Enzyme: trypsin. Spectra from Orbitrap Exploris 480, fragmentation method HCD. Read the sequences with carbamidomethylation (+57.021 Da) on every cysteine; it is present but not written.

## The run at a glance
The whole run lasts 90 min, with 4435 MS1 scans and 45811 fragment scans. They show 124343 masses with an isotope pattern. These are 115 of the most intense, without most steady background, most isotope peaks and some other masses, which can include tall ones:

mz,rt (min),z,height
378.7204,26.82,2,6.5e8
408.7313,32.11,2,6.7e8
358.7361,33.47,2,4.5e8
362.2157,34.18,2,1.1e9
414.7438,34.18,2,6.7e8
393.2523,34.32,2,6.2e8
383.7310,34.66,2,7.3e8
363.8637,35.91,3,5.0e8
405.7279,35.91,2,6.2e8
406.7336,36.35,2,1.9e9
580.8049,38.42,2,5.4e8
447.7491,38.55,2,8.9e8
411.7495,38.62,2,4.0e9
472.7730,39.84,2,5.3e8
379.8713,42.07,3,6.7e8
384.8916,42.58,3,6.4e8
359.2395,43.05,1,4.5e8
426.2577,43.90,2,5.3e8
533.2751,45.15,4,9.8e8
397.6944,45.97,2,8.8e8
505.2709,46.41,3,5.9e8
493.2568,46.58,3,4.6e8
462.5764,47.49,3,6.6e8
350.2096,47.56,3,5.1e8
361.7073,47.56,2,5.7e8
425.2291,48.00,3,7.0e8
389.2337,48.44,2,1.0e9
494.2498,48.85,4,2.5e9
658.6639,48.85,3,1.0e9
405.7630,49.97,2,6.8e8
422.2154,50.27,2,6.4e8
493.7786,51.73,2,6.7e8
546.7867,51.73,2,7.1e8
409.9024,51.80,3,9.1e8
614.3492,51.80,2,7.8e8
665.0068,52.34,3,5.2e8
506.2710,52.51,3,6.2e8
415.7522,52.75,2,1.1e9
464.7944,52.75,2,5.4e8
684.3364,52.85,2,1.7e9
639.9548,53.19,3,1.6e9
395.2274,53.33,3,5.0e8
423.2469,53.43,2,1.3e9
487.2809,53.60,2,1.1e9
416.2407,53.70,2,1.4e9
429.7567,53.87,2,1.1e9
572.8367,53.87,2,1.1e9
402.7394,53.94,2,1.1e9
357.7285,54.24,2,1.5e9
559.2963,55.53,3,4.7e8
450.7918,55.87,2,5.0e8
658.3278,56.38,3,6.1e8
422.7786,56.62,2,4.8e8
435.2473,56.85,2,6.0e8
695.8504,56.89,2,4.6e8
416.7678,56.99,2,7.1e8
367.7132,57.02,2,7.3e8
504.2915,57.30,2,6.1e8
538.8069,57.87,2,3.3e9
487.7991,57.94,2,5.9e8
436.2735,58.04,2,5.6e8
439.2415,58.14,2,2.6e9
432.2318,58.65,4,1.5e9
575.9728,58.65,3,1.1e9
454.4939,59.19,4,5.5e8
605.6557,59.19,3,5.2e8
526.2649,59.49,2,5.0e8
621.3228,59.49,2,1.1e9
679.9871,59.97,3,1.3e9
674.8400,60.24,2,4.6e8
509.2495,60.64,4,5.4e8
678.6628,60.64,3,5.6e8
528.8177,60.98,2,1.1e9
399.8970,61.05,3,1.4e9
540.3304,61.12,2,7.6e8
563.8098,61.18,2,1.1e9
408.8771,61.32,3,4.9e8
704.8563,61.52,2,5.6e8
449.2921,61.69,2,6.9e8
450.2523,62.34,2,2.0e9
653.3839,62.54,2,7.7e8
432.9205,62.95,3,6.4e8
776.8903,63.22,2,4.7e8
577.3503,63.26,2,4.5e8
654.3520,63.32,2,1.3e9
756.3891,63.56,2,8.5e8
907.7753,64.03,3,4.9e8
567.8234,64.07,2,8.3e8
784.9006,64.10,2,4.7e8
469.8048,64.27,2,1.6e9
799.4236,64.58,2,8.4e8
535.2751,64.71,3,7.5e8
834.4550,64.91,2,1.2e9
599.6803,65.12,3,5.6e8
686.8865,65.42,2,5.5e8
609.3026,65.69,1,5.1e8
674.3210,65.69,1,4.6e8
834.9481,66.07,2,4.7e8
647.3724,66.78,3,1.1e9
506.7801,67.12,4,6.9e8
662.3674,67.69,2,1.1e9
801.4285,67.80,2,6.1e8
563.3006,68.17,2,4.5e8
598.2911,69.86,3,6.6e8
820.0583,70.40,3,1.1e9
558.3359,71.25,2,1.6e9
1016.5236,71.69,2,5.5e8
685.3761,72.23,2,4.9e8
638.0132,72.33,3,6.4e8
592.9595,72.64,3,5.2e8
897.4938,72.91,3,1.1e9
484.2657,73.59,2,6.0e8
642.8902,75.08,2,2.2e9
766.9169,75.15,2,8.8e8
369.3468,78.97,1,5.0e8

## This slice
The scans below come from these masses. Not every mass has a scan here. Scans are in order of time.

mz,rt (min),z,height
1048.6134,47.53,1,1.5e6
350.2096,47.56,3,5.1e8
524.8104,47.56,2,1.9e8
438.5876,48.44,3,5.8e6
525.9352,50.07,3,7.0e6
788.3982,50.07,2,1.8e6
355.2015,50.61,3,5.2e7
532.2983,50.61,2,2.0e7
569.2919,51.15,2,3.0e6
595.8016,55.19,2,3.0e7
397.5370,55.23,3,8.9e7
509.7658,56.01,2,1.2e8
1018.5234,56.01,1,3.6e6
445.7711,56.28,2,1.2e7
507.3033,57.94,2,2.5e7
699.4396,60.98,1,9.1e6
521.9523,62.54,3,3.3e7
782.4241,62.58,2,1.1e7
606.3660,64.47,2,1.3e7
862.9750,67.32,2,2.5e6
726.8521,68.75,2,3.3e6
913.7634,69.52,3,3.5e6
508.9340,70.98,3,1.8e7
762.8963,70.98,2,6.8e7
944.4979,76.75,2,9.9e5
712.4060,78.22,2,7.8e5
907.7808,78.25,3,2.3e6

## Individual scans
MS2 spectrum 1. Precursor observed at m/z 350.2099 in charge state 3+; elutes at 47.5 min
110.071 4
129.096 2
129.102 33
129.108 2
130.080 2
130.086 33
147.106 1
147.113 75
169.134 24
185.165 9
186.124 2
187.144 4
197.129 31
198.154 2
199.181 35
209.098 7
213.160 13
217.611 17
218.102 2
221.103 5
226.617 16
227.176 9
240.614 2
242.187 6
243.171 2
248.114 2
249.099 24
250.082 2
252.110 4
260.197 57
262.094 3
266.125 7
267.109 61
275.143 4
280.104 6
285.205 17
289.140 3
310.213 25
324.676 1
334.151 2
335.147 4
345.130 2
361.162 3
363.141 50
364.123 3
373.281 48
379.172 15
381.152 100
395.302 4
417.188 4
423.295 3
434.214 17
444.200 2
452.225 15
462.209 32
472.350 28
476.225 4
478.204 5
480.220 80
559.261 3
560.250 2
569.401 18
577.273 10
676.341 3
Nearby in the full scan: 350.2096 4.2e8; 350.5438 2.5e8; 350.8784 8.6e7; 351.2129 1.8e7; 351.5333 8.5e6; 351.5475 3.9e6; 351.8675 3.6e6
Sequence: EHNVPVIIK, very strong
Fragment matches: 381.152 b3 | 480.220 b4 | 147.113 y1 | 267.109 b2 | 260.197 y2 | 363.141 b3-H2O | 373.281 y3 | 199.181 II-CO internal | 130.086 y1-NH3 | 129.102 y1-H2O | 462.209 b4-H2O | 197.129 VP internal | 472.350 y4 | 310.213 PVI internal | 169.134 VP-CO internal | 249.099 b2-H2O | 569.401 y5 | 285.205 y5++ | 452.225 a4 | 213.160 VI internal | 577.273 b5 | 227.176 II internal | 185.165 VI-CO internal | 242.187 y2-H2O | 110.071 Imm-H | 187.144 y3++ | 252.110 HN internal | 364.123 b3-NH3 | 423.295 PVII internal | 289.140 b5++ | 676.341 b6 | 559.261 b5-H2O | 560.250 b5-NH3 | 240.614 b4++ | 243.171 y2-NH3

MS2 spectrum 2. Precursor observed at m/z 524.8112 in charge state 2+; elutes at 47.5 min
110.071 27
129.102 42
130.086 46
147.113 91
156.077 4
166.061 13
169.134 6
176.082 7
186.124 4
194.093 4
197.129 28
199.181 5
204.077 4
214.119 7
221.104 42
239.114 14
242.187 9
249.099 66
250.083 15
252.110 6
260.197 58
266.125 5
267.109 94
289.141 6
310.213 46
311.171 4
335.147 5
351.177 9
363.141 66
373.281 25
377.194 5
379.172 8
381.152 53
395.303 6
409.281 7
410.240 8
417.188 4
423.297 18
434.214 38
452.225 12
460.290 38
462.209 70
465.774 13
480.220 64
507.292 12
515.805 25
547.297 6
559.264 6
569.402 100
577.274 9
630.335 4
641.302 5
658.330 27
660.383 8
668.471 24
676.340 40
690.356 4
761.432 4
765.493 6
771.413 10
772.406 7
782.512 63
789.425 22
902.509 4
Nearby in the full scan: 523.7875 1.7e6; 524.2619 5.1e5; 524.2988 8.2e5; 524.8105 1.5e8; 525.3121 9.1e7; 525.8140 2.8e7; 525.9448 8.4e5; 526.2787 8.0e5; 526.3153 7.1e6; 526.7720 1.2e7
The same neutral mass as scan 1, at another charge and at about the same time. The peaks in common include scan 1's b4, b5, b5++, b6, y1, y2, y3 and y5.
Sequence: EHNVPVIIK, very strong
Fragment matches: 569.402 y5 | 267.109 b2 | 147.113 y1 | 462.209 b4-H2O | 249.099 b2-H2O | 363.141 b3-H2O | 480.220 b4 | 782.512 y7 | 260.197 y2 | 381.152 b3 | 130.086 y1-NH3 | 310.213 PVI internal | 129.102 y1-H2O | 676.340 b6 | 460.290 y8++ | 197.129 VP internal | 658.330 b6-H2O | 110.071 Imm-H | 515.805 precursor-H2O++ | 373.281 y3 | 668.471 y6 | 789.425 b7 | 423.297 PVII internal | 239.114 a2 | 452.225 a4 | 771.413 b7-H2O | 577.274 b5 | 242.187 y2-H2O | 351.177 HNV internal | 410.240 NVPV internal | 409.281 VPVI internal | 214.119 NV internal | 772.406 b7-NH3 | 169.134 VP-CO internal | 765.493 y7-NH3 | 289.141 b5++ | 252.110 HN internal | 559.264 b5-H2O | 761.432 a7 | 186.124 NV-CO internal | 311.171 NVP internal | 902.509 b8

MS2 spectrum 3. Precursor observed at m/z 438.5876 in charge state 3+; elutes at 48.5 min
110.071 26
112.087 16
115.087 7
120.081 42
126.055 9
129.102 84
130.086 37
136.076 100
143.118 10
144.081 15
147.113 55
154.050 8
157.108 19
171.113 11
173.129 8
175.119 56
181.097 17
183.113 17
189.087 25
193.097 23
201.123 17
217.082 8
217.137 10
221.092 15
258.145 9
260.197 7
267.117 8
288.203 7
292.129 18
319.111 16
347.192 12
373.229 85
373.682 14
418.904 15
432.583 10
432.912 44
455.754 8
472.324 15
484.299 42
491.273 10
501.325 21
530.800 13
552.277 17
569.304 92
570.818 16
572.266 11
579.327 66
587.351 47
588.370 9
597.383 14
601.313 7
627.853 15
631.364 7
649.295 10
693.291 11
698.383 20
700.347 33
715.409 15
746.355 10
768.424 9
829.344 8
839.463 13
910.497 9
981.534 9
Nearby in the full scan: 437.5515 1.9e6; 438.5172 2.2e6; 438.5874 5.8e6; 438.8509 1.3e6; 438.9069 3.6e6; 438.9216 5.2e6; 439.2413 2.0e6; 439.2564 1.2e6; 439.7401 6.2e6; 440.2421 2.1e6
Sequence: RPTVDMIGLRR, very strong
Fragment matches: 569.304 b5 | 373.229 y6++ | 579.327 y10++ | 175.119 y1 | 432.912 precursor-NH3+++ | 484.299 y4-NH3 | 700.347 b6 | 501.325 y4 | 157.108 y1-H2O | 552.277 b5-NH3 | 570.818 y10-NH3++ | 112.087 Imm-R-NH3 | 597.383 y5-NH3 | 530.800 y9++ | 432.583 precursor-H2O+++
Looks chimeric with: IGYAAAHEEIIK/3 at m/z 438.91, with 147.113 y1 | 171.113 b2 | 260.197 y2 | 631.364 y5 | 768.424 y6 | 839.463 y7 | 910.497 y8 | 981.534 y9

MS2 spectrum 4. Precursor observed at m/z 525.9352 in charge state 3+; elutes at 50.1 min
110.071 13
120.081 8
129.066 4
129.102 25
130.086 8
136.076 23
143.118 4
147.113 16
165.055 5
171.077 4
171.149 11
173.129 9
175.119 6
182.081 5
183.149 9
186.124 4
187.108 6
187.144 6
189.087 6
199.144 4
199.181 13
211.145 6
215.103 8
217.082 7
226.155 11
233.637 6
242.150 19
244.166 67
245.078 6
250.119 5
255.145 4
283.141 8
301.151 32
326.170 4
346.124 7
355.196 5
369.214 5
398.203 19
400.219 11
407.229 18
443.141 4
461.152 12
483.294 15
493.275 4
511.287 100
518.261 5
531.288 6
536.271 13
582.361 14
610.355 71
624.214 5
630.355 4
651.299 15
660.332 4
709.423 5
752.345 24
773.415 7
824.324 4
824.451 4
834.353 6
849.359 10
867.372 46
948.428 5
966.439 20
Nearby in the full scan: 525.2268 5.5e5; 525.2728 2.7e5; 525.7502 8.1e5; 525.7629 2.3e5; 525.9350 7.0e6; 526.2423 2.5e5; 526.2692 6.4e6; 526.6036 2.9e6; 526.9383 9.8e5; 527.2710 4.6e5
Sequence: KGDPIVVDTDEYPK, very strong
Fragment matches: 511.287 b5 | 610.355 b6 | 244.166 y2 | 867.372 y7 | 301.151 b3 | 129.102 y1-H2O | 752.345 y6 | 136.076 Imm-Y | 966.439 y8 | 398.203 b4 | 407.229 y3 | 147.113 y1 | 483.294 a5 | 651.299 y5 | 582.361 a6 | 536.271 y4 | 461.152 DTDE internal | 171.149 VV-CO internal | 226.155 y2-H2O | 849.359 y7-H2O | 183.149 PI-CO internal | 215.103 VD internal | 130.086 y1-NH3 | 283.141 b3-H2O | 217.082 DT internal | 346.124 TDE internal | 187.108 VD-CO internal | 189.087 DT-CO internal | 211.145 PI internal | 245.078 DE internal | 709.423 b7 | 518.261 y4-H2O | 948.428 y8-H2O | 824.451 b8 | 326.170 DPI internal | 186.124 b2 | 199.144 VV internal | 493.275 b5-H2O

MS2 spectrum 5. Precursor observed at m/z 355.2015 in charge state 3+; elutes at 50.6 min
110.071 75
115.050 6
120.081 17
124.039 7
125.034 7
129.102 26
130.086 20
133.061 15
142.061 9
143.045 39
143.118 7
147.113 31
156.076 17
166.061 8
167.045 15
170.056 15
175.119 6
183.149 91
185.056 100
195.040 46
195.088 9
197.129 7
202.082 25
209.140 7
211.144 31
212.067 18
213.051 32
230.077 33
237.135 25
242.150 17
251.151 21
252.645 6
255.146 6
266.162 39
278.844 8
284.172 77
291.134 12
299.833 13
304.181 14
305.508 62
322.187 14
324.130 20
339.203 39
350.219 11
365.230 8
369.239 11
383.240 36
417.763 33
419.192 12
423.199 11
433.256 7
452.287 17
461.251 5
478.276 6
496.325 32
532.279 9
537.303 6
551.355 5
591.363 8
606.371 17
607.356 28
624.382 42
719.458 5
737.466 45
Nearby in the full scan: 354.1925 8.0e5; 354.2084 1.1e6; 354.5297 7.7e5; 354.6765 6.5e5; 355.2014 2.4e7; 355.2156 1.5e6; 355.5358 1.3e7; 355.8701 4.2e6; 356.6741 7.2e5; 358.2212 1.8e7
Sequence: DNPLQIVHK, very strong
Fragment matches: 284.172 y2 | 110.071 Imm-H | 737.466 y6 | 624.382 y5 | 339.203 PLQ internal | 266.162 y2-H2O | 383.240 y3 | 230.077 b2 | 417.763 y7++ | 496.325 y4 | 213.051 b2-NH3 | 147.113 y1 | 607.356 y5-NH3 | 129.102 y1-H2O | 202.082 a2 | 130.086 y1-NH3 | 212.067 b2-H2O | 452.287 PLQI internal | 304.181 y5-NH3++ | 350.219 IVH internal | 369.239 y6++ | 278.844 y7+++ | 365.230 y3-H2O | 478.276 QIVH internal | 551.355 PLQIV internal

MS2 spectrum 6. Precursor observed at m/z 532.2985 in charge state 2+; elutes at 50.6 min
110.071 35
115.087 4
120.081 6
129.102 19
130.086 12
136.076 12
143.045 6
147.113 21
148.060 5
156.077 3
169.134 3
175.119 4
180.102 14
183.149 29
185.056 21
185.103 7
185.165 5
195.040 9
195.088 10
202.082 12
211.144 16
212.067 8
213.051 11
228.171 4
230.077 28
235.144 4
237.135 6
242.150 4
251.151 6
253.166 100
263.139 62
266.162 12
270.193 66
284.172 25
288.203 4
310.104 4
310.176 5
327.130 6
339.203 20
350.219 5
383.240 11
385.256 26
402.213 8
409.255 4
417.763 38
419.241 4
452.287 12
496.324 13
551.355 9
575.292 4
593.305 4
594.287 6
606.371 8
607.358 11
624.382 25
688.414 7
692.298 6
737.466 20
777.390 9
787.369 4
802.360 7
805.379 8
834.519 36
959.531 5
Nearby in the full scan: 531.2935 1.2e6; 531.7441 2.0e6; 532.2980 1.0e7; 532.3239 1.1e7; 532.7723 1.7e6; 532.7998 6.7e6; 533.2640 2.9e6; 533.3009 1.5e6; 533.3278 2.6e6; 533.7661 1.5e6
Same neutral mass as scan 5, in a different charge state and at about the same time. Recurring here: that scan's b2, y1, y2, y3, y4, y5, y6 and y7++.
Sequence: DNPLQIVHK, very strong
Fragment matches: 417.763 y7++ | 834.519 y7 | 110.071 Imm-H | 230.077 b2 | 284.172 y2 | 624.382 y5 | 147.113 y1 | 737.466 y6 | 339.203 PLQ internal | 129.102 y1-H2O | 496.324 y4 | 130.086 y1-NH3 | 452.287 PLQI internal | 202.082 a2 | 266.162 y2-H2O | 383.240 y3 | 607.358 y5-NH3 | 213.051 b2-NH3 | 551.355 PLQIV internal | 212.067 b2-H2O | 688.414 PLQIVH internal | 327.130 b3 | 350.219 IVH internal | 310.104 b3-NH3

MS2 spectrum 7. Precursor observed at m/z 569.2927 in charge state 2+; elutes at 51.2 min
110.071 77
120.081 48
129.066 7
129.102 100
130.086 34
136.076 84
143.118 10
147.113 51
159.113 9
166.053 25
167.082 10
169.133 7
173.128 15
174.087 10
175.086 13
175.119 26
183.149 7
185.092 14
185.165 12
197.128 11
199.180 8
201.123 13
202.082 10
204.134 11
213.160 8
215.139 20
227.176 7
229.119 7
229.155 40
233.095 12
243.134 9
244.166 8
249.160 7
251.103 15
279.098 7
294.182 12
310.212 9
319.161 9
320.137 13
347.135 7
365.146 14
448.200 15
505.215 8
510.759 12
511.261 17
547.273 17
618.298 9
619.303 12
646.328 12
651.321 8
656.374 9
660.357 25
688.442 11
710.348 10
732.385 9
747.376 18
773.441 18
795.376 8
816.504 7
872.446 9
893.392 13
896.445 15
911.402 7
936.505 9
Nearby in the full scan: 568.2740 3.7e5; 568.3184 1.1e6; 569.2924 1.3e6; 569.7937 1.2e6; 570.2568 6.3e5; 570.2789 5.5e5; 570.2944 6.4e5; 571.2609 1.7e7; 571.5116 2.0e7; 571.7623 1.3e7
Sequence: NSYIIVEDGK, very strong
Fragment matches: 129.102 y1-H2O | 136.076 Imm-Y | 147.113 y1 | 130.086 y1-NH3 | 660.357 y6 | 773.441 y7 | 547.273 y5 | 448.200 y4 | 365.146 b3 | 204.134 y2 | 202.082 b2 | 174.087 a2 | 319.161 y3 | 936.505 y8 | 347.135 b3-H2O

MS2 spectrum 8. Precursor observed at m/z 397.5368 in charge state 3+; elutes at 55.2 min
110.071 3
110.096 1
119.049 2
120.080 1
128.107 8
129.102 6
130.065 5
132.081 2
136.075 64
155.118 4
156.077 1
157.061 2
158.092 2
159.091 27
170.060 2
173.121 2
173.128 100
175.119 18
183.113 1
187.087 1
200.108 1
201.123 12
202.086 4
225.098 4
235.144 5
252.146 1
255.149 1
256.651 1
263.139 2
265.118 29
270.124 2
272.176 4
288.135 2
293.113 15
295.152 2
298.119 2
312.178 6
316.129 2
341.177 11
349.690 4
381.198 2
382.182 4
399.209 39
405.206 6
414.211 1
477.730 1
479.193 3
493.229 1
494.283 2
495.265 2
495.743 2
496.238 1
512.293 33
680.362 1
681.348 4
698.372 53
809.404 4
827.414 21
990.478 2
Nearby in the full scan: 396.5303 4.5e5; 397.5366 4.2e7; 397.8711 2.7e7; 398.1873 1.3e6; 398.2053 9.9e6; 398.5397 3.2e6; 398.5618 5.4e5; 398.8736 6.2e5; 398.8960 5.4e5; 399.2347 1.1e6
Sequence: TVYEWLSHR, very strong
Fragment matches: 173.128 a2 | 136.075 Imm-Y | 698.372 y5 | 399.209 y3 | 512.293 y4 | 265.118 YE-CO internal | 159.091 Imm-W | 827.414 y6 | 175.119 y1 | 293.113 YE internal | 201.123 b2 | 341.177 y5-NH3++ | 405.206 y6-H2O++ | 312.178 y2 | 235.144 VY-CO internal | 349.690 y5++ | 382.182 y3-NH3 | 809.404 y6-H2O | 681.348 y5-NH3 | 225.098 SH internal | 110.071 Imm-H | 479.193 YEW internal | 495.743 y7++ | 263.139 VY internal | 295.152 y2-NH3 | 494.283 y4-H2O | 990.478 y7 | 495.265 y4-NH3 | 288.135 EW-CO internal | 316.129 EW internal | 158.092 y1-NH3 | 298.119 EW-H2O internal | 381.198 y3-H2O | 414.211 y6++ | 680.362 y5-H2O | 256.651 y4++ | 183.113 b2-H2O | 493.229 b4 | 200.108 y3++

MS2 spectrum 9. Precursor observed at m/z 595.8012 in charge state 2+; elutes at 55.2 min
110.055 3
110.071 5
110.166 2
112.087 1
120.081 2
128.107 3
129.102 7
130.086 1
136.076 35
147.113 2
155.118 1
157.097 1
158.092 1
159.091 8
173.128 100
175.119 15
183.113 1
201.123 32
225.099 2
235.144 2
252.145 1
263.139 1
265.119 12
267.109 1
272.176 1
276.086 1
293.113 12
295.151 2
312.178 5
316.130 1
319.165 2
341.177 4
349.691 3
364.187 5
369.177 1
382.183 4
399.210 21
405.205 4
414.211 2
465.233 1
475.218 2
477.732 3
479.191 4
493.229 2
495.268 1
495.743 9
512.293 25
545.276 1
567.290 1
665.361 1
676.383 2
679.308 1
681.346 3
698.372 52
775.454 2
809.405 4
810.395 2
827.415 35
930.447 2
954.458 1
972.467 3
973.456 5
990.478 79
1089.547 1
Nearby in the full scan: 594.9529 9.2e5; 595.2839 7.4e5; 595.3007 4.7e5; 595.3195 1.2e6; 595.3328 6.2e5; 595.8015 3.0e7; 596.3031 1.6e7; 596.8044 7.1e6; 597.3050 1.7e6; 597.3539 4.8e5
Same neutral mass as scan 8, at another charge and at about the same time. The peaks in common include that scan's y3, y4, y5, y5++, y6, y6++, y7 and y7++.
Sequence: TVYEWLSHR, very strong
Fragment matches: 173.128 a2 | 990.478 y7 | 698.372 y5 | 827.415 y6 | 136.076 Imm-Y | 201.123 b2 | 512.293 y4 | 399.210 y3 | 175.119 y1 | 265.119 YE-CO internal | 293.113 YE internal | 495.743 y7++ | 159.091 Imm-W | 364.187 b3 | 973.456 y7-NH3 | 110.071 Imm-H | 312.178 y2 | 479.191 YEW internal | 405.205 y6-H2O++ | 382.183 y3-NH3 | 341.177 y5-NH3++ | 809.405 y6-H2O | 349.691 y5++ | 681.346 y5-NH3 | 972.467 y7-H2O | 295.151 y2-NH3 | 810.395 y6-NH3 | 493.229 b4 | 235.144 VY-CO internal | 225.099 SH internal | 414.211 y6++ | 475.218 b4-H2O | 263.139 VY internal | 465.233 a4 | 1089.547 y8 | 545.276 y8++ | 112.087 Imm-R-NH3 | 679.308 b5 | 316.130 EW internal | 183.113 b2-H2O | 495.268 y4-NH3 | 158.092 y1-NH3

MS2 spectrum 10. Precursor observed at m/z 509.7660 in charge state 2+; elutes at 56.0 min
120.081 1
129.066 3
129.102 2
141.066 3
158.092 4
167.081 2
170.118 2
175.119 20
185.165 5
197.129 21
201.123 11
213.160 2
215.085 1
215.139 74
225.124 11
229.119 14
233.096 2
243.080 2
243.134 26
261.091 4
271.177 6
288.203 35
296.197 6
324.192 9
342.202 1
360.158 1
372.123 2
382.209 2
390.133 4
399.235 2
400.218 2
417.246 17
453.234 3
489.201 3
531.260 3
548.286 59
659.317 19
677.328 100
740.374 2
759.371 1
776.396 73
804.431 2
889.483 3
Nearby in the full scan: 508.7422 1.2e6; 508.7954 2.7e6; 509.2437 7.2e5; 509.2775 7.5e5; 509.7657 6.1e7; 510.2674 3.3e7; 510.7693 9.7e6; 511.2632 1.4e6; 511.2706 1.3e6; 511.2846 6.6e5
Sequence: ELVEMEIR, very strong
Fragment matches: 677.328 y5 | 215.139 a2 | 776.396 y6 | 548.286 y4 | 288.203 y2 | 243.134 b2 | 175.119 y1 | 659.317 y5-H2O | 417.246 y3 | 229.119 VE internal | 225.124 b2-H2O | 201.123 VE-CO internal | 324.192 b3-H2O | 271.177 y2-NH3 | 185.165 LV-CO internal | 390.133 EME internal | 261.091 EM internal | 158.092 y1-NH3 | 453.234 b4-H2O | 889.483 y7 | 531.260 y4-NH3 | 489.201 VEME internal | 372.123 EME-H2O internal | 399.235 y3-H2O | 243.080 EM-H2O internal | 213.160 LV internal | 233.096 EM-CO internal | 400.218 y3-NH3 | 342.202 b3 | 759.371 y6-NH3 | 360.158 VEM internal

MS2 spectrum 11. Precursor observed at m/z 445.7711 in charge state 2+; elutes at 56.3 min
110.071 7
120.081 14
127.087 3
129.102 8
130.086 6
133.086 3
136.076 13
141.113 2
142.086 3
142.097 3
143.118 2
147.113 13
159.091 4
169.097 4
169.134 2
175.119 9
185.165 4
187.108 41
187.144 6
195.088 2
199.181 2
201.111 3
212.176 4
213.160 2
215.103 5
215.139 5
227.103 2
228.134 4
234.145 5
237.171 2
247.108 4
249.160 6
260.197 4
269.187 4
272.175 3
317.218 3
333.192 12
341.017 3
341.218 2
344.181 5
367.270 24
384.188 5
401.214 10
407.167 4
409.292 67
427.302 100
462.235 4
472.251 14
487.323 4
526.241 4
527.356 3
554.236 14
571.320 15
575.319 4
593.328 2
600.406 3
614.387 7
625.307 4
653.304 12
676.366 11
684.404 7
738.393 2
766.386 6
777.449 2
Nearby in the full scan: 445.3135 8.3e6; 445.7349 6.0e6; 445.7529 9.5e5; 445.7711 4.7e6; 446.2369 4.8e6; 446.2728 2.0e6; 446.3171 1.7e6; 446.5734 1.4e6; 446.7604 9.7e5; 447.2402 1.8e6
Sequence: LYSPIGLK, strong
Fragment matches: 136.076 Imm-Y | 147.113 y1 | 129.102 y1-H2O | 614.387 y6 | 249.160 a2 | 130.086 y1-NH3 | 260.197 y2 | 317.218 y3 | 527.356 y5 | 777.449 y7

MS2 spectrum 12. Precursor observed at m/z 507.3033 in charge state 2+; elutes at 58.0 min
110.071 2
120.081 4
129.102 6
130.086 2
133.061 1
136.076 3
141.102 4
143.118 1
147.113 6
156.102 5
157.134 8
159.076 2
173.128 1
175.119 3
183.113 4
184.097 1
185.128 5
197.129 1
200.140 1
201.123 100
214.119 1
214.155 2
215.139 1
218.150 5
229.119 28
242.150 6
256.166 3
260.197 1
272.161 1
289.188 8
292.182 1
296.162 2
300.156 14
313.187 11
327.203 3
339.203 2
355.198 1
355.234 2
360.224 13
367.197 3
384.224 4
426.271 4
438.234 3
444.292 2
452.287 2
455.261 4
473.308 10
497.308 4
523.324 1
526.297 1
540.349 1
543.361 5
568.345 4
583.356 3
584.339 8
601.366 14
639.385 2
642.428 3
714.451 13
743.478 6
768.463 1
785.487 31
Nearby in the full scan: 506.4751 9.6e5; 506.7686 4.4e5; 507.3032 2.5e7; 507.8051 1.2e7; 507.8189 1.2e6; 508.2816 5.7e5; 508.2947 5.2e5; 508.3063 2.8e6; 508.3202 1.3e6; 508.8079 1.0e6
Sequence: DIALQIAAAK, very strong
Fragment matches: 201.123 a2 | 785.487 y8 | 229.119 b2 | 601.366 y6 | 300.156 b3 | 714.451 y7 | 360.224 y4 | 313.187 ALQ internal | 473.308 y5 | 289.188 y3 | 584.339 y6-NH3 | 157.134 IA-CO internal | 147.113 y1 | 242.150 LQ internal | 129.102 y1-H2O | 185.128 IA internal | 218.150 y2 | 426.271 IALQ internal | 384.224 QIAA internal | 256.166 IAA internal | 327.203 IAAA internal | 130.086 y1-NH3 | 355.234 LQI internal | 214.155 LQ-CO internal | 214.119 AAA internal | 272.161 a3 | 200.140 y2-H2O | 768.463 y8-NH3

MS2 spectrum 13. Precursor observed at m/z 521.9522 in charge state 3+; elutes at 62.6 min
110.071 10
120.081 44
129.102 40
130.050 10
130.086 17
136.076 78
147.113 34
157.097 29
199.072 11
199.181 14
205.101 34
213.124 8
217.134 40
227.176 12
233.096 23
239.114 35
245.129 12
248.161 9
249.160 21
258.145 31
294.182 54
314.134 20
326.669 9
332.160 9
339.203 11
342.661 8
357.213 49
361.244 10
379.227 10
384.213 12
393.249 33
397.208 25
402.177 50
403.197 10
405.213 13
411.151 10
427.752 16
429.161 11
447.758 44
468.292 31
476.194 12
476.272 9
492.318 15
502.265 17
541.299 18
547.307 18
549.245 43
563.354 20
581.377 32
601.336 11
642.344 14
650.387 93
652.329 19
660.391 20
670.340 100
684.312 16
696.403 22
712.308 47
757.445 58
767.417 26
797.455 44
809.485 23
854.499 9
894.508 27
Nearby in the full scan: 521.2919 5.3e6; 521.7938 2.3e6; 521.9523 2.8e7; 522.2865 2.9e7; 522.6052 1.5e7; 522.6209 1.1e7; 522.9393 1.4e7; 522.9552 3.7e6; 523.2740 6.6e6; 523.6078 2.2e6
Sequence: KIDPSEPFSAVVFK, very strong
Fragment matches: 670.340 b6 | 650.387 y6 | 294.182 y2 | 357.213 b3 | 797.455 y7 | 120.081 Imm-F | 447.758 y8++ | 129.102 y1-H2O | 147.113 y1 | 393.249 y3 | 258.145 SAV internal | 894.508 y8 | 314.134 PSE internal | 563.354 y5 | 652.329 b6-H2O | 541.299 b5 | 502.265 PFSAV internal | 130.086 y1-NH3 | 492.318 y4 | 642.344 a6 | 405.213 FSAV internal | 601.336 PFSAVV internal | 339.203 b3-H2O | 429.161 DPSE internal | 403.197 PFSA internal | 332.160 PFS internal | 326.669 b6-H2O++
Looks chimeric with: THYFYPPLADLTK/3 at m/z 522.61, with 239.114 b2 | 248.161 y2 | 361.244 y3 | 402.177 b3 | 476.272 y4 | 547.307 y5 | 549.245 b4 | 660.391 y6 | 712.308 b5 | 757.445 y7 | 854.499 y8

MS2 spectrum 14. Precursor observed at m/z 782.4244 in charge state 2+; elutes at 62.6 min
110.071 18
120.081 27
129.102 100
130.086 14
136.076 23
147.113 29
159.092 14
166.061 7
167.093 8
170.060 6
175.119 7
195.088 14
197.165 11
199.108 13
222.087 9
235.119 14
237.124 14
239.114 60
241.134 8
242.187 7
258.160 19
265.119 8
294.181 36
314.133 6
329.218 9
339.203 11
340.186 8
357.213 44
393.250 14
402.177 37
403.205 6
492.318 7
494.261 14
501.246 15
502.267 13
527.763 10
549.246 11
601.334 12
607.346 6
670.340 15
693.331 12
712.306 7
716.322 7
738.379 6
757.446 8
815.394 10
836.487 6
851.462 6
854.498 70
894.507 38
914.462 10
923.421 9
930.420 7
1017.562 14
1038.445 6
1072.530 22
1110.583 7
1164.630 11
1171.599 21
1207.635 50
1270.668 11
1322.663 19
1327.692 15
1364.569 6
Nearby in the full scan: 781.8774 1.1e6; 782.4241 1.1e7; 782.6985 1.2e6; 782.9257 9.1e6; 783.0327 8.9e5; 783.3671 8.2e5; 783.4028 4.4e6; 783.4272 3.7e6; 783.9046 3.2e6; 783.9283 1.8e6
Same neutral mass as scan 13, in a different charge state and at about the same time. The peaks in common include that scan's b3, b6, y1, y2, y3, y4 and y8.
Sequence: KIDPSEPFSAVVFK, very strong
Fragment matches: 129.102 y1-H2O | 1207.635 y11 | 357.213 b3 | 894.507 y8 | 294.181 y2 | 147.113 y1 | 120.081 Imm-F | 1072.530 b10 | 1171.599 b11 | 1322.663 y12 | 670.340 b6 | 501.246 b9++ | 130.086 y1-NH3 | 393.250 y3 | 502.267 PFSAV internal | 601.334 PFSAVV internal | 1270.668 b12 | 339.203 b3-H2O | 914.462 b8 | 527.763 b10-H2O++ | 329.218 a3 | 340.186 b3-NH3 | 242.187 b2 | 492.318 y4 | 1110.583 y10 | 314.133 PSE internal
Looks chimeric with: THYFYPPLADLTK/2 at m/z 783.40, with 239.114 b2 | 402.177 b3 | 549.246 b4 | 712.306 b5 | 757.446 y7 | 854.498 y8 | 1017.562 y9 | 1164.630 y10 | 1327.692 y11

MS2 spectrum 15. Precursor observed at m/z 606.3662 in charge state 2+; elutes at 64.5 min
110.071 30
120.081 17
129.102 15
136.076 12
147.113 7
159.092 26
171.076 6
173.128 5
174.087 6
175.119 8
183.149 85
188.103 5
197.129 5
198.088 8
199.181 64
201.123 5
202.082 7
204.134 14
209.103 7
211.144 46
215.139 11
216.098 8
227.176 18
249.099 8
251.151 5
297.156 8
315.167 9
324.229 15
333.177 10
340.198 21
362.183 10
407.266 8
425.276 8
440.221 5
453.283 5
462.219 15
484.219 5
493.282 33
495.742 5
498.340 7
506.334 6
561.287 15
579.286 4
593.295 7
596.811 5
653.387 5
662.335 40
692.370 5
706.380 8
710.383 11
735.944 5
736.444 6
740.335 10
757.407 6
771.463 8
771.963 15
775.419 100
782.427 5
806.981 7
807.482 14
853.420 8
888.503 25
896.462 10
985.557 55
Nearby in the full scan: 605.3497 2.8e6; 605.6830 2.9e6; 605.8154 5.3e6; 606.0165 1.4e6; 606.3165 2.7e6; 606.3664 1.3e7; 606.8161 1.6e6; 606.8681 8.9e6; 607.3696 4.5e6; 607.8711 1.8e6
Sequence: IIPILTVEEGK, very strong
Fragment matches: 775.419 y7 | 183.149 IP-CO internal | 199.181 a2 | 985.557 y9 | 211.144 IP internal | 662.335 y6 | 493.282 y9++ | 888.503 y8 | 227.176 b2 | 462.219 y4 | 561.287 y5 | 129.102 y1-H2O | 324.229 b3 | 204.134 y2 | 215.139 LT internal | 333.177 y3 | 315.167 y3-H2O | 425.276 PILT internal | 147.113 y1 | 757.407 y7-H2O | 201.123 TV internal | 197.129 LT-H2O internal | 173.128 TV-CO internal | 653.387 PILTVE internal

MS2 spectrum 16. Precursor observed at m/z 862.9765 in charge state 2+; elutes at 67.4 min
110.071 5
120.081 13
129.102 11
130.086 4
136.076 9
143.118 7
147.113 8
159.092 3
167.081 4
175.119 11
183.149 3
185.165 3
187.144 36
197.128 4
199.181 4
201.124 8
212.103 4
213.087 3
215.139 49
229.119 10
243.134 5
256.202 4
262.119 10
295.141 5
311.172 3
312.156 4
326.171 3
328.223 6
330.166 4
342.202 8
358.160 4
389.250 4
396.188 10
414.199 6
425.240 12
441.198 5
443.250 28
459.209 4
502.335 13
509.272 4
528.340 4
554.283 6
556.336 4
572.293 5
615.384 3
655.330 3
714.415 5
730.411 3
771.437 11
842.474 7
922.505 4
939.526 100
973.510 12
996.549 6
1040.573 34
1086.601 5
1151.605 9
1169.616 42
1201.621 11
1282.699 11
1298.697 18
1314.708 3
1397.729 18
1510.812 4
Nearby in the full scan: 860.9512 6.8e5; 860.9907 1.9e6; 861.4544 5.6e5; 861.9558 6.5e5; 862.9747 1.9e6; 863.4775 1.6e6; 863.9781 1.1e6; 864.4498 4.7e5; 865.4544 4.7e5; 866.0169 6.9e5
Sequence: TLIDIETPAGPDIITR, very strong
Fragment matches: 939.526 y9 | 215.139 b2 | 1169.616 y11 | 187.144 a2 | 1040.573 y10 | 443.250 b4 | 1397.729 y13 | 502.335 y4 | 425.240 b4-H2O | 175.119 y1 | 771.437 y7 | 1282.699 y12 | 229.119 ID internal | 1151.605 y11-H2O | 342.202 LID internal | 201.124 ID-CO internal | 842.474 y8 | 328.223 b3 | 714.415 y6 | 243.134 IE internal | 528.340 a5 | 556.336 b5 | 1510.812 y14 | 389.250 y3 | 197.128 b2-H2O | 358.160 DIE internal | 459.209 DIET internal | 922.505 y9-NH3 | 213.087 PD internal | 326.171 PDI internal

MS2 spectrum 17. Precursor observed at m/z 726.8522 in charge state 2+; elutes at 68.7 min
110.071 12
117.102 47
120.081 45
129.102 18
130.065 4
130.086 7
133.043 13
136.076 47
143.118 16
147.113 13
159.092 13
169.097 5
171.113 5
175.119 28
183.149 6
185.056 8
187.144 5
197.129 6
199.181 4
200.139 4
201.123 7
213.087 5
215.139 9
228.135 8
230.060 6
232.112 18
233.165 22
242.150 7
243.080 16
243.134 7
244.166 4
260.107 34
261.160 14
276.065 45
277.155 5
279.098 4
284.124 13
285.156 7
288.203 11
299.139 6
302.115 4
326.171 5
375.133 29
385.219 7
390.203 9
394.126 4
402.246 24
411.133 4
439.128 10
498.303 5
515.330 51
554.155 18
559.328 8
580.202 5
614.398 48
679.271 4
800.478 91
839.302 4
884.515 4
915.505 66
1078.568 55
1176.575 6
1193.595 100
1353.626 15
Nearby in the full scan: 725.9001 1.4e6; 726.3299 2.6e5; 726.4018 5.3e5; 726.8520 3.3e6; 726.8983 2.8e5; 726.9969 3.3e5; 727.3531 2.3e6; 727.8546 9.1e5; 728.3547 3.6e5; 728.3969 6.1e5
Sequence: VCDYDWVLNIR, very strong
Fragment matches: 1193.595 y9 | 800.478 y6 | 915.505 y7 | 1078.568 y8 | 515.330 y4 | 614.398 y5 | 136.076 Imm-Y | 276.065 CD internal | 260.107 b2 | 375.133 b3 | 175.119 y1 | 402.246 y3 | 554.155 CDYD internal | 232.112 a2 | 1353.626 y10 | 159.092 Imm-W | 133.043 Imm-C(cam) | 288.203 y2 | 439.128 CDY internal | 228.135 LN internal | 385.219 y3-NH3 | 1176.575 y9-NH3 | 498.303 y4-NH3 | 580.202 DYDW internal | 394.126 DYD internal | 279.098 DY internal | 839.302 b6 | 302.115 DW internal | 200.139 LN-CO internal

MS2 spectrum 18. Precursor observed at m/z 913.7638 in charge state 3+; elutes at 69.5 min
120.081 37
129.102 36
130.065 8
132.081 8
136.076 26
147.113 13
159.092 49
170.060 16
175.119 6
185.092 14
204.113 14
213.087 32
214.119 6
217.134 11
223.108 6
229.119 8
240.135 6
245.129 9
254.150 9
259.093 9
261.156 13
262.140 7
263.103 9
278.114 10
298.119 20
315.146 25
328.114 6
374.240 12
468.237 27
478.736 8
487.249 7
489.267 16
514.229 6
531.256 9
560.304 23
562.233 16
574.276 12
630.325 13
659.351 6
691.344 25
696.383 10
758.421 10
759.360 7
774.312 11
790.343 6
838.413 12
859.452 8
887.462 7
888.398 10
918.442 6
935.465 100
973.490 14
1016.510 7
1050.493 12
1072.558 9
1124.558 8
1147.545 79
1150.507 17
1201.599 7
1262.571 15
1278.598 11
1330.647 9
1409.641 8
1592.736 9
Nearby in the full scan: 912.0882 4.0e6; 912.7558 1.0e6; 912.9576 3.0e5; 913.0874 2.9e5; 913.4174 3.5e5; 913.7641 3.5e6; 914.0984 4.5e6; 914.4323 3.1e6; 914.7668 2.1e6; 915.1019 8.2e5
Sequence: WQKPGVYNVEEFDPDPFMADLNK, very strong
Fragment matches: 935.465 y8 | 1147.545 y10 | 159.092 Imm-W | 120.081 Imm-F | 129.102 y1-H2O | 213.087 DP internal | 468.237 y8++ | 136.076 Imm-Y | 691.344 y6 | 315.146 b2 | 560.304 y5 | 298.119 b2-NH3 | 562.233 PFMAD internal | 489.267 y4 | 1262.571 y11 | 185.092 DP-CO internal | 973.490 b8 | 261.156 y2 | 147.113 y1 | 630.325 PGVYNV internal | 574.276 y10++ | 374.240 y3 | 838.413 y7 | 1050.493 y9 | 217.134 PF-CO internal | 278.114 YN internal | 696.383 b6 | 1072.558 b9 | 254.150 PGV internal | 531.256 PGVYN internal | 245.129 PF internal | 1592.736 b13 | 259.093 EE internal | 263.103 FD internal | 1330.647 b11 | 1409.641 y12 | 478.736 b8-NH3++ | 229.119 VE internal | 859.452 b7 | 487.249 b8++ | 1201.599 b10 | 262.140 b4-NH3++ | 328.114 DPD internal | 214.119 NV internal | 918.442 y8-NH3

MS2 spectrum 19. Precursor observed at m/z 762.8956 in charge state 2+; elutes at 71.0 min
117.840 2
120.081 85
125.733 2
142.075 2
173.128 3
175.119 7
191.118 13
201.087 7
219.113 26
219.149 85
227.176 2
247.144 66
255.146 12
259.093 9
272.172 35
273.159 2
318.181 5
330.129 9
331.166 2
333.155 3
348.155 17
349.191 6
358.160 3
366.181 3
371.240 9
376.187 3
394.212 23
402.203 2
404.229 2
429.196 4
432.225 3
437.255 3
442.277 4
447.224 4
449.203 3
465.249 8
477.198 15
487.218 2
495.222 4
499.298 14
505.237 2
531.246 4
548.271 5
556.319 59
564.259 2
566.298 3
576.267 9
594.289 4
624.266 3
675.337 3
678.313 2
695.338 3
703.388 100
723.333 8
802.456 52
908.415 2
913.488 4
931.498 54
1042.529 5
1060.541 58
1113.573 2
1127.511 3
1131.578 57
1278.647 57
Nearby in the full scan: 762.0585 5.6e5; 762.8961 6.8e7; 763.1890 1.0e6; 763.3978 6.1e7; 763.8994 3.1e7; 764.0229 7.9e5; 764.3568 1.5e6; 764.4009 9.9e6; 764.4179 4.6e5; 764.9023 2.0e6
Sequence: FVFAEEVFGGAVPR, very strong
Fragment matches: 703.388 y7 | 120.081 Imm-F | 219.149 a2 | 247.144 b2 | 556.319 y6 | 1060.541 y10 | 1278.647 y12 | 1131.578 y11 | 931.498 y9 | 802.456 y8 | 272.172 y2 | 219.113 FA internal | 394.212 b3 | 348.155 FAE internal | 477.198 FAEE internal | 499.298 y5 | 191.118 FA-CO internal | 255.146 y2-NH3 | 371.240 y3 | 259.093 EE internal | 330.129 AEE internal | 465.249 b4 | 723.333 b6 | 175.119 y1 | 201.087 AE internal | 318.181 VFA internal | 1042.529 y10-H2O | 594.289 b5 | 913.488 y9-H2O | 442.277 y4 | 447.224 VFAE internal | 429.196 AEEV internal | 358.160 EEV internal | 437.255 a4 | 695.338 a6 | 376.187 EVF internal | 333.155 FGGA internal | 566.298 y11++ | 1113.573 y11-H2O

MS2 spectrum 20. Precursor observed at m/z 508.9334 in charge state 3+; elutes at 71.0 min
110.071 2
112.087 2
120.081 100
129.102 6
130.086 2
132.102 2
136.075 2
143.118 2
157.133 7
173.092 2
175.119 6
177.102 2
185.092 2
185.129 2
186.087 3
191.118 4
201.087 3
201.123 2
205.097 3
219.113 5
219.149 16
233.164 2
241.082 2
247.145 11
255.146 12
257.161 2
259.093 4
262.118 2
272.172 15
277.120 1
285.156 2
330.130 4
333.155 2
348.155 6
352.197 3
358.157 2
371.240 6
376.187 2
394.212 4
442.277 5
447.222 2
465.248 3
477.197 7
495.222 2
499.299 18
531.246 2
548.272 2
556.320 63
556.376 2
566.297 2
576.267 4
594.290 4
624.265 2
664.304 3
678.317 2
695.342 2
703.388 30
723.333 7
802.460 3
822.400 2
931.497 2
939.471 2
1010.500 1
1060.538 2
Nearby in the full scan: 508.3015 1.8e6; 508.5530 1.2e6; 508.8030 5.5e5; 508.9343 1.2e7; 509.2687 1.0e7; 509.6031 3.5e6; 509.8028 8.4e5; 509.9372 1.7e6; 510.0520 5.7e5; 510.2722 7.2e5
Same neutral mass as scan 19, in a different charge state and at about the same time. The peaks in common include scan 19's y4, y5, y6, y7, y8, y9, y10 and y11++.
Sequence: FVFAEEVFGGAVPR, very strong
Fragment matches: 120.081 Imm-F | 556.320 y6 | 703.388 y7 | 499.299 y5 | 219.149 a2 | 272.172 y2 | 255.146 y2-NH3 | 247.145 b2 | 723.333 b6 | 477.197 FAEE internal | 371.240 y3 | 348.155 FAE internal | 175.119 y1 | 219.113 FA internal | 442.277 y4 | 191.118 FA-CO internal | 394.212 b3 | 594.290 b5 | 259.093 EE internal | 330.130 AEE internal | 205.097 FG internal | 201.087 AE internal | 186.087 GGA internal | 465.248 b4 | 802.460 y8 | 352.197 y7++ | 177.102 FG-CO internal | 376.187 EVF internal | 241.082 EE-H2O internal | 262.118 FGG internal | 695.342 a6 | 447.222 VFAE internal | 566.297 y11++ | 1060.538 y10 | 285.156 GGAV internal | 931.497 y9 | 112.087 Imm-R-NH3 | 173.092 AE-CO internal | 822.400 b7 | 358.157 EEV internal | 333.155 FGGA internal

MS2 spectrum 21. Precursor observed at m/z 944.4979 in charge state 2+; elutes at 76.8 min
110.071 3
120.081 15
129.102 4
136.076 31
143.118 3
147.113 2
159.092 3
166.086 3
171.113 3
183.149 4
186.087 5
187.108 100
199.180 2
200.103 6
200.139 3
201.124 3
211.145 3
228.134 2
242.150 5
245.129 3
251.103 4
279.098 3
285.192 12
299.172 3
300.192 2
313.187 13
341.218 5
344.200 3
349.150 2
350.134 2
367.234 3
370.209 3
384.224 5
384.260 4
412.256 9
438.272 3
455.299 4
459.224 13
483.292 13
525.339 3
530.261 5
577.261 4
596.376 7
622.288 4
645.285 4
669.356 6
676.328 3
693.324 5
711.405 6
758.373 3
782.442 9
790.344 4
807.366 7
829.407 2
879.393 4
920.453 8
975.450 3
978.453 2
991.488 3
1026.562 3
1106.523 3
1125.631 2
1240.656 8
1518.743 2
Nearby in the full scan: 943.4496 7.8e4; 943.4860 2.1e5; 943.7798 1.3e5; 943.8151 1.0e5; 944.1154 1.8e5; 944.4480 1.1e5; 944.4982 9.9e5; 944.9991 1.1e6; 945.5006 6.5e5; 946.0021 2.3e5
Sequence: AAGIVAIDAPFVDYANIPA, very strong
Fragment matches: 187.108 y2 | 136.076 Imm-Y | 120.081 Imm-F | 459.224 PFVD internal | 483.292 b6 | 313.187 b4 | 285.192 a4 | 412.256 b5 | 782.442 b9 | 1240.656 b13 | 596.376 b7 | 200.103 b3 | 711.405 b8 | 341.218 AGIV internal | 186.087 AN internal | 242.150 AGI internal | 693.324 PFVDYA internal | 455.299 a6 | 384.260 a5 | 251.103 DY-CO internal | 183.149 IP-CO internal | 622.288 PFVDY internal | 279.098 DY internal | 1026.562 b11 | 143.118 GI-CO internal | 299.172 ANI internal | 991.488 y9-H2O | 245.129 PF internal | 344.200 PFV internal | 211.145 IP internal | 171.113 GI internal | 200.139 NI-CO internal | 228.134 NI internal | 1125.631 b12 | 300.192 y3 | 349.150 YAN internal | 350.134 DYA internal

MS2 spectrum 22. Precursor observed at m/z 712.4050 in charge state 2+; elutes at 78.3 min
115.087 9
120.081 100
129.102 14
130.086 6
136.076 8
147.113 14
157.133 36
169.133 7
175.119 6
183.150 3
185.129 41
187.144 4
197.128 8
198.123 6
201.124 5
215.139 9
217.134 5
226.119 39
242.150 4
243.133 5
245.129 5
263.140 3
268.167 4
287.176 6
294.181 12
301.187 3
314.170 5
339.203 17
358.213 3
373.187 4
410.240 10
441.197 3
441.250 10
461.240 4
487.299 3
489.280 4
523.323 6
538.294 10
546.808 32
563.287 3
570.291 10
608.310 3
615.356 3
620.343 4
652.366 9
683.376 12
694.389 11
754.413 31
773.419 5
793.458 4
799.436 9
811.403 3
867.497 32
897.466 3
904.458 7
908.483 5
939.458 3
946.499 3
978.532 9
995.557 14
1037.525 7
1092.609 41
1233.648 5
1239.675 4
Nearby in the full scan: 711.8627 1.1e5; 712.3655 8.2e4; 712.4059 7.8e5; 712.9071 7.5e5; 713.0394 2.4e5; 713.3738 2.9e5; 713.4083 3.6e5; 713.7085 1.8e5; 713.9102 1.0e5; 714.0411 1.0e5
Sequence: ALFPQIALEFFK, very strong
Fragment matches: 120.081 Imm-F | 185.129 b2 | 1092.609 y9 | 226.119 PQ internal | 157.133 a2 | 546.808 y9++ | 867.497 y7 | 754.413 y6 | 339.203 PQI internal | 995.557 y8 | 129.102 y1-H2O | 147.113 y1 | 294.181 y2 | 683.376 y5 | 410.240 PQIA internal | 538.294 y9-NH3++ | 570.291 y4 | 441.250 y3 | 215.139 LE-CO internal | 652.366 PQIALE internal | 978.532 y8-NH3 | 198.123 PQ-CO internal | 130.086 y1-NH3 | 523.323 PQIAL internal | 245.129 FP internal | 217.134 FP-CO internal | 243.133 LE internal | 314.170 ALE internal | 461.240 ALEF internal | 1239.675 y10 | 242.150 QI internal | 620.343 y10++ | 489.280 y8-H2O++ | 373.187 FPQ internal | 358.213 LFP internal

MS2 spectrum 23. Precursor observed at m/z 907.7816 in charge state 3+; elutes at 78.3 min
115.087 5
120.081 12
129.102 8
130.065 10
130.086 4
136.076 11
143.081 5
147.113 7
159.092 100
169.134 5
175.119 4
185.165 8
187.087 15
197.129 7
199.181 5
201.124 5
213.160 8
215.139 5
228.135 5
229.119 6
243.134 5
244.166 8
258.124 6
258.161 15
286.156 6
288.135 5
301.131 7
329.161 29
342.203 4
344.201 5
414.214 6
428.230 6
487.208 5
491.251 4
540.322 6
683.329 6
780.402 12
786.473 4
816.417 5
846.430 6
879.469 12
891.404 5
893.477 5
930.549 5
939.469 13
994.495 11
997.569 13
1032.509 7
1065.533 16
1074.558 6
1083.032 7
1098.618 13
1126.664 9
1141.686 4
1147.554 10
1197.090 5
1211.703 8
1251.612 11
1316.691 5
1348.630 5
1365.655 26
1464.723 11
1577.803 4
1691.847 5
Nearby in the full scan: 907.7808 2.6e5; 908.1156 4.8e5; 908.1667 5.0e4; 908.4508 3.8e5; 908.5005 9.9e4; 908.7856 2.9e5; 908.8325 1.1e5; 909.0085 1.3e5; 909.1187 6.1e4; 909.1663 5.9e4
Sequence: AAWVETWWNLVNWADVSQRFDK, very strong
Fragment matches: 159.092 Imm-W | 329.161 b3 | 1365.655 y11 | 1065.533 y9 | 258.161 WV-CO internal | 939.469 y15++ | 120.081 Imm-F | 780.402 y6 | 879.469 y7 | 1251.612 y10 | 1464.723 y12 | 994.495 y8 | 1147.554 y18++ | 129.102 y1-H2O | 213.160 LV internal | 185.165 LV-CO internal | 1032.509 y16++ | 301.131 WN internal | 1083.032 y17++ | 147.113 y1 | 258.124 AW internal | 846.430 y14++ | 683.329 y11++ | 286.156 WV internal | 428.230 b4 | 229.119 VE internal | 414.214 WNL internal | 228.135 NL internal | 115.087 a2 | 1197.090 y19++ | 487.208 WWN internal | 143.081 b2 | 1691.847 y14 | 201.124 VE-CO internal | 288.135 TW internal | 1348.630 y11-NH3 | 1577.803 y13 | 130.086 y1-NH3

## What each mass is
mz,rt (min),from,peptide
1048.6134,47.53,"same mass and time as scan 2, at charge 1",EHNVPVIIK
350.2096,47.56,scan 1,EHNVPVIIK
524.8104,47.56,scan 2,EHNVPVIIK
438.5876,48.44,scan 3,RPTVDMIGLRR
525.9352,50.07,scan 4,KGDPIVVDTDEYPK
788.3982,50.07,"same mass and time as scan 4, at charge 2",KGDPIVVDTDEYPK
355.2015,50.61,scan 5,DNPLQIVHK
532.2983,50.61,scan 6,DNPLQIVHK
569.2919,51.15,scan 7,NSYIIVEDGK
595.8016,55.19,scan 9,TVYEWLSHR
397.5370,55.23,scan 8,TVYEWLSHR
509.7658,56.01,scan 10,ELVEMEIR
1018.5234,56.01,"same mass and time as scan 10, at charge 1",ELVEMEIR
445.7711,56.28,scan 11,LYSPIGLK
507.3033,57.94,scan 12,DIALQIAAAK
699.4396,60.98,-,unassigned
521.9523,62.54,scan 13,KIDPSEPFSAVVFK
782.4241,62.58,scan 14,KIDPSEPFSAVVFK
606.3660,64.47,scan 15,IIPILTVEEGK
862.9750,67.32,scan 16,TLIDIETPAGPDIITR
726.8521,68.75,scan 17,VCDYDWVLNIR
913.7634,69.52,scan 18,WQKPGVYNVEEFDPDPFMADLNK
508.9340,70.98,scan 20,FVFAEEVFGGAVPR
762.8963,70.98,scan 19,FVFAEEVFGGAVPR
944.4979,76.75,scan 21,AAGIVAIDAPFVDYANIPA
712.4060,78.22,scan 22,ALFPQIALEFFK
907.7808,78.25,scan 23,AAWVETWWNLVNWADVSQRFDK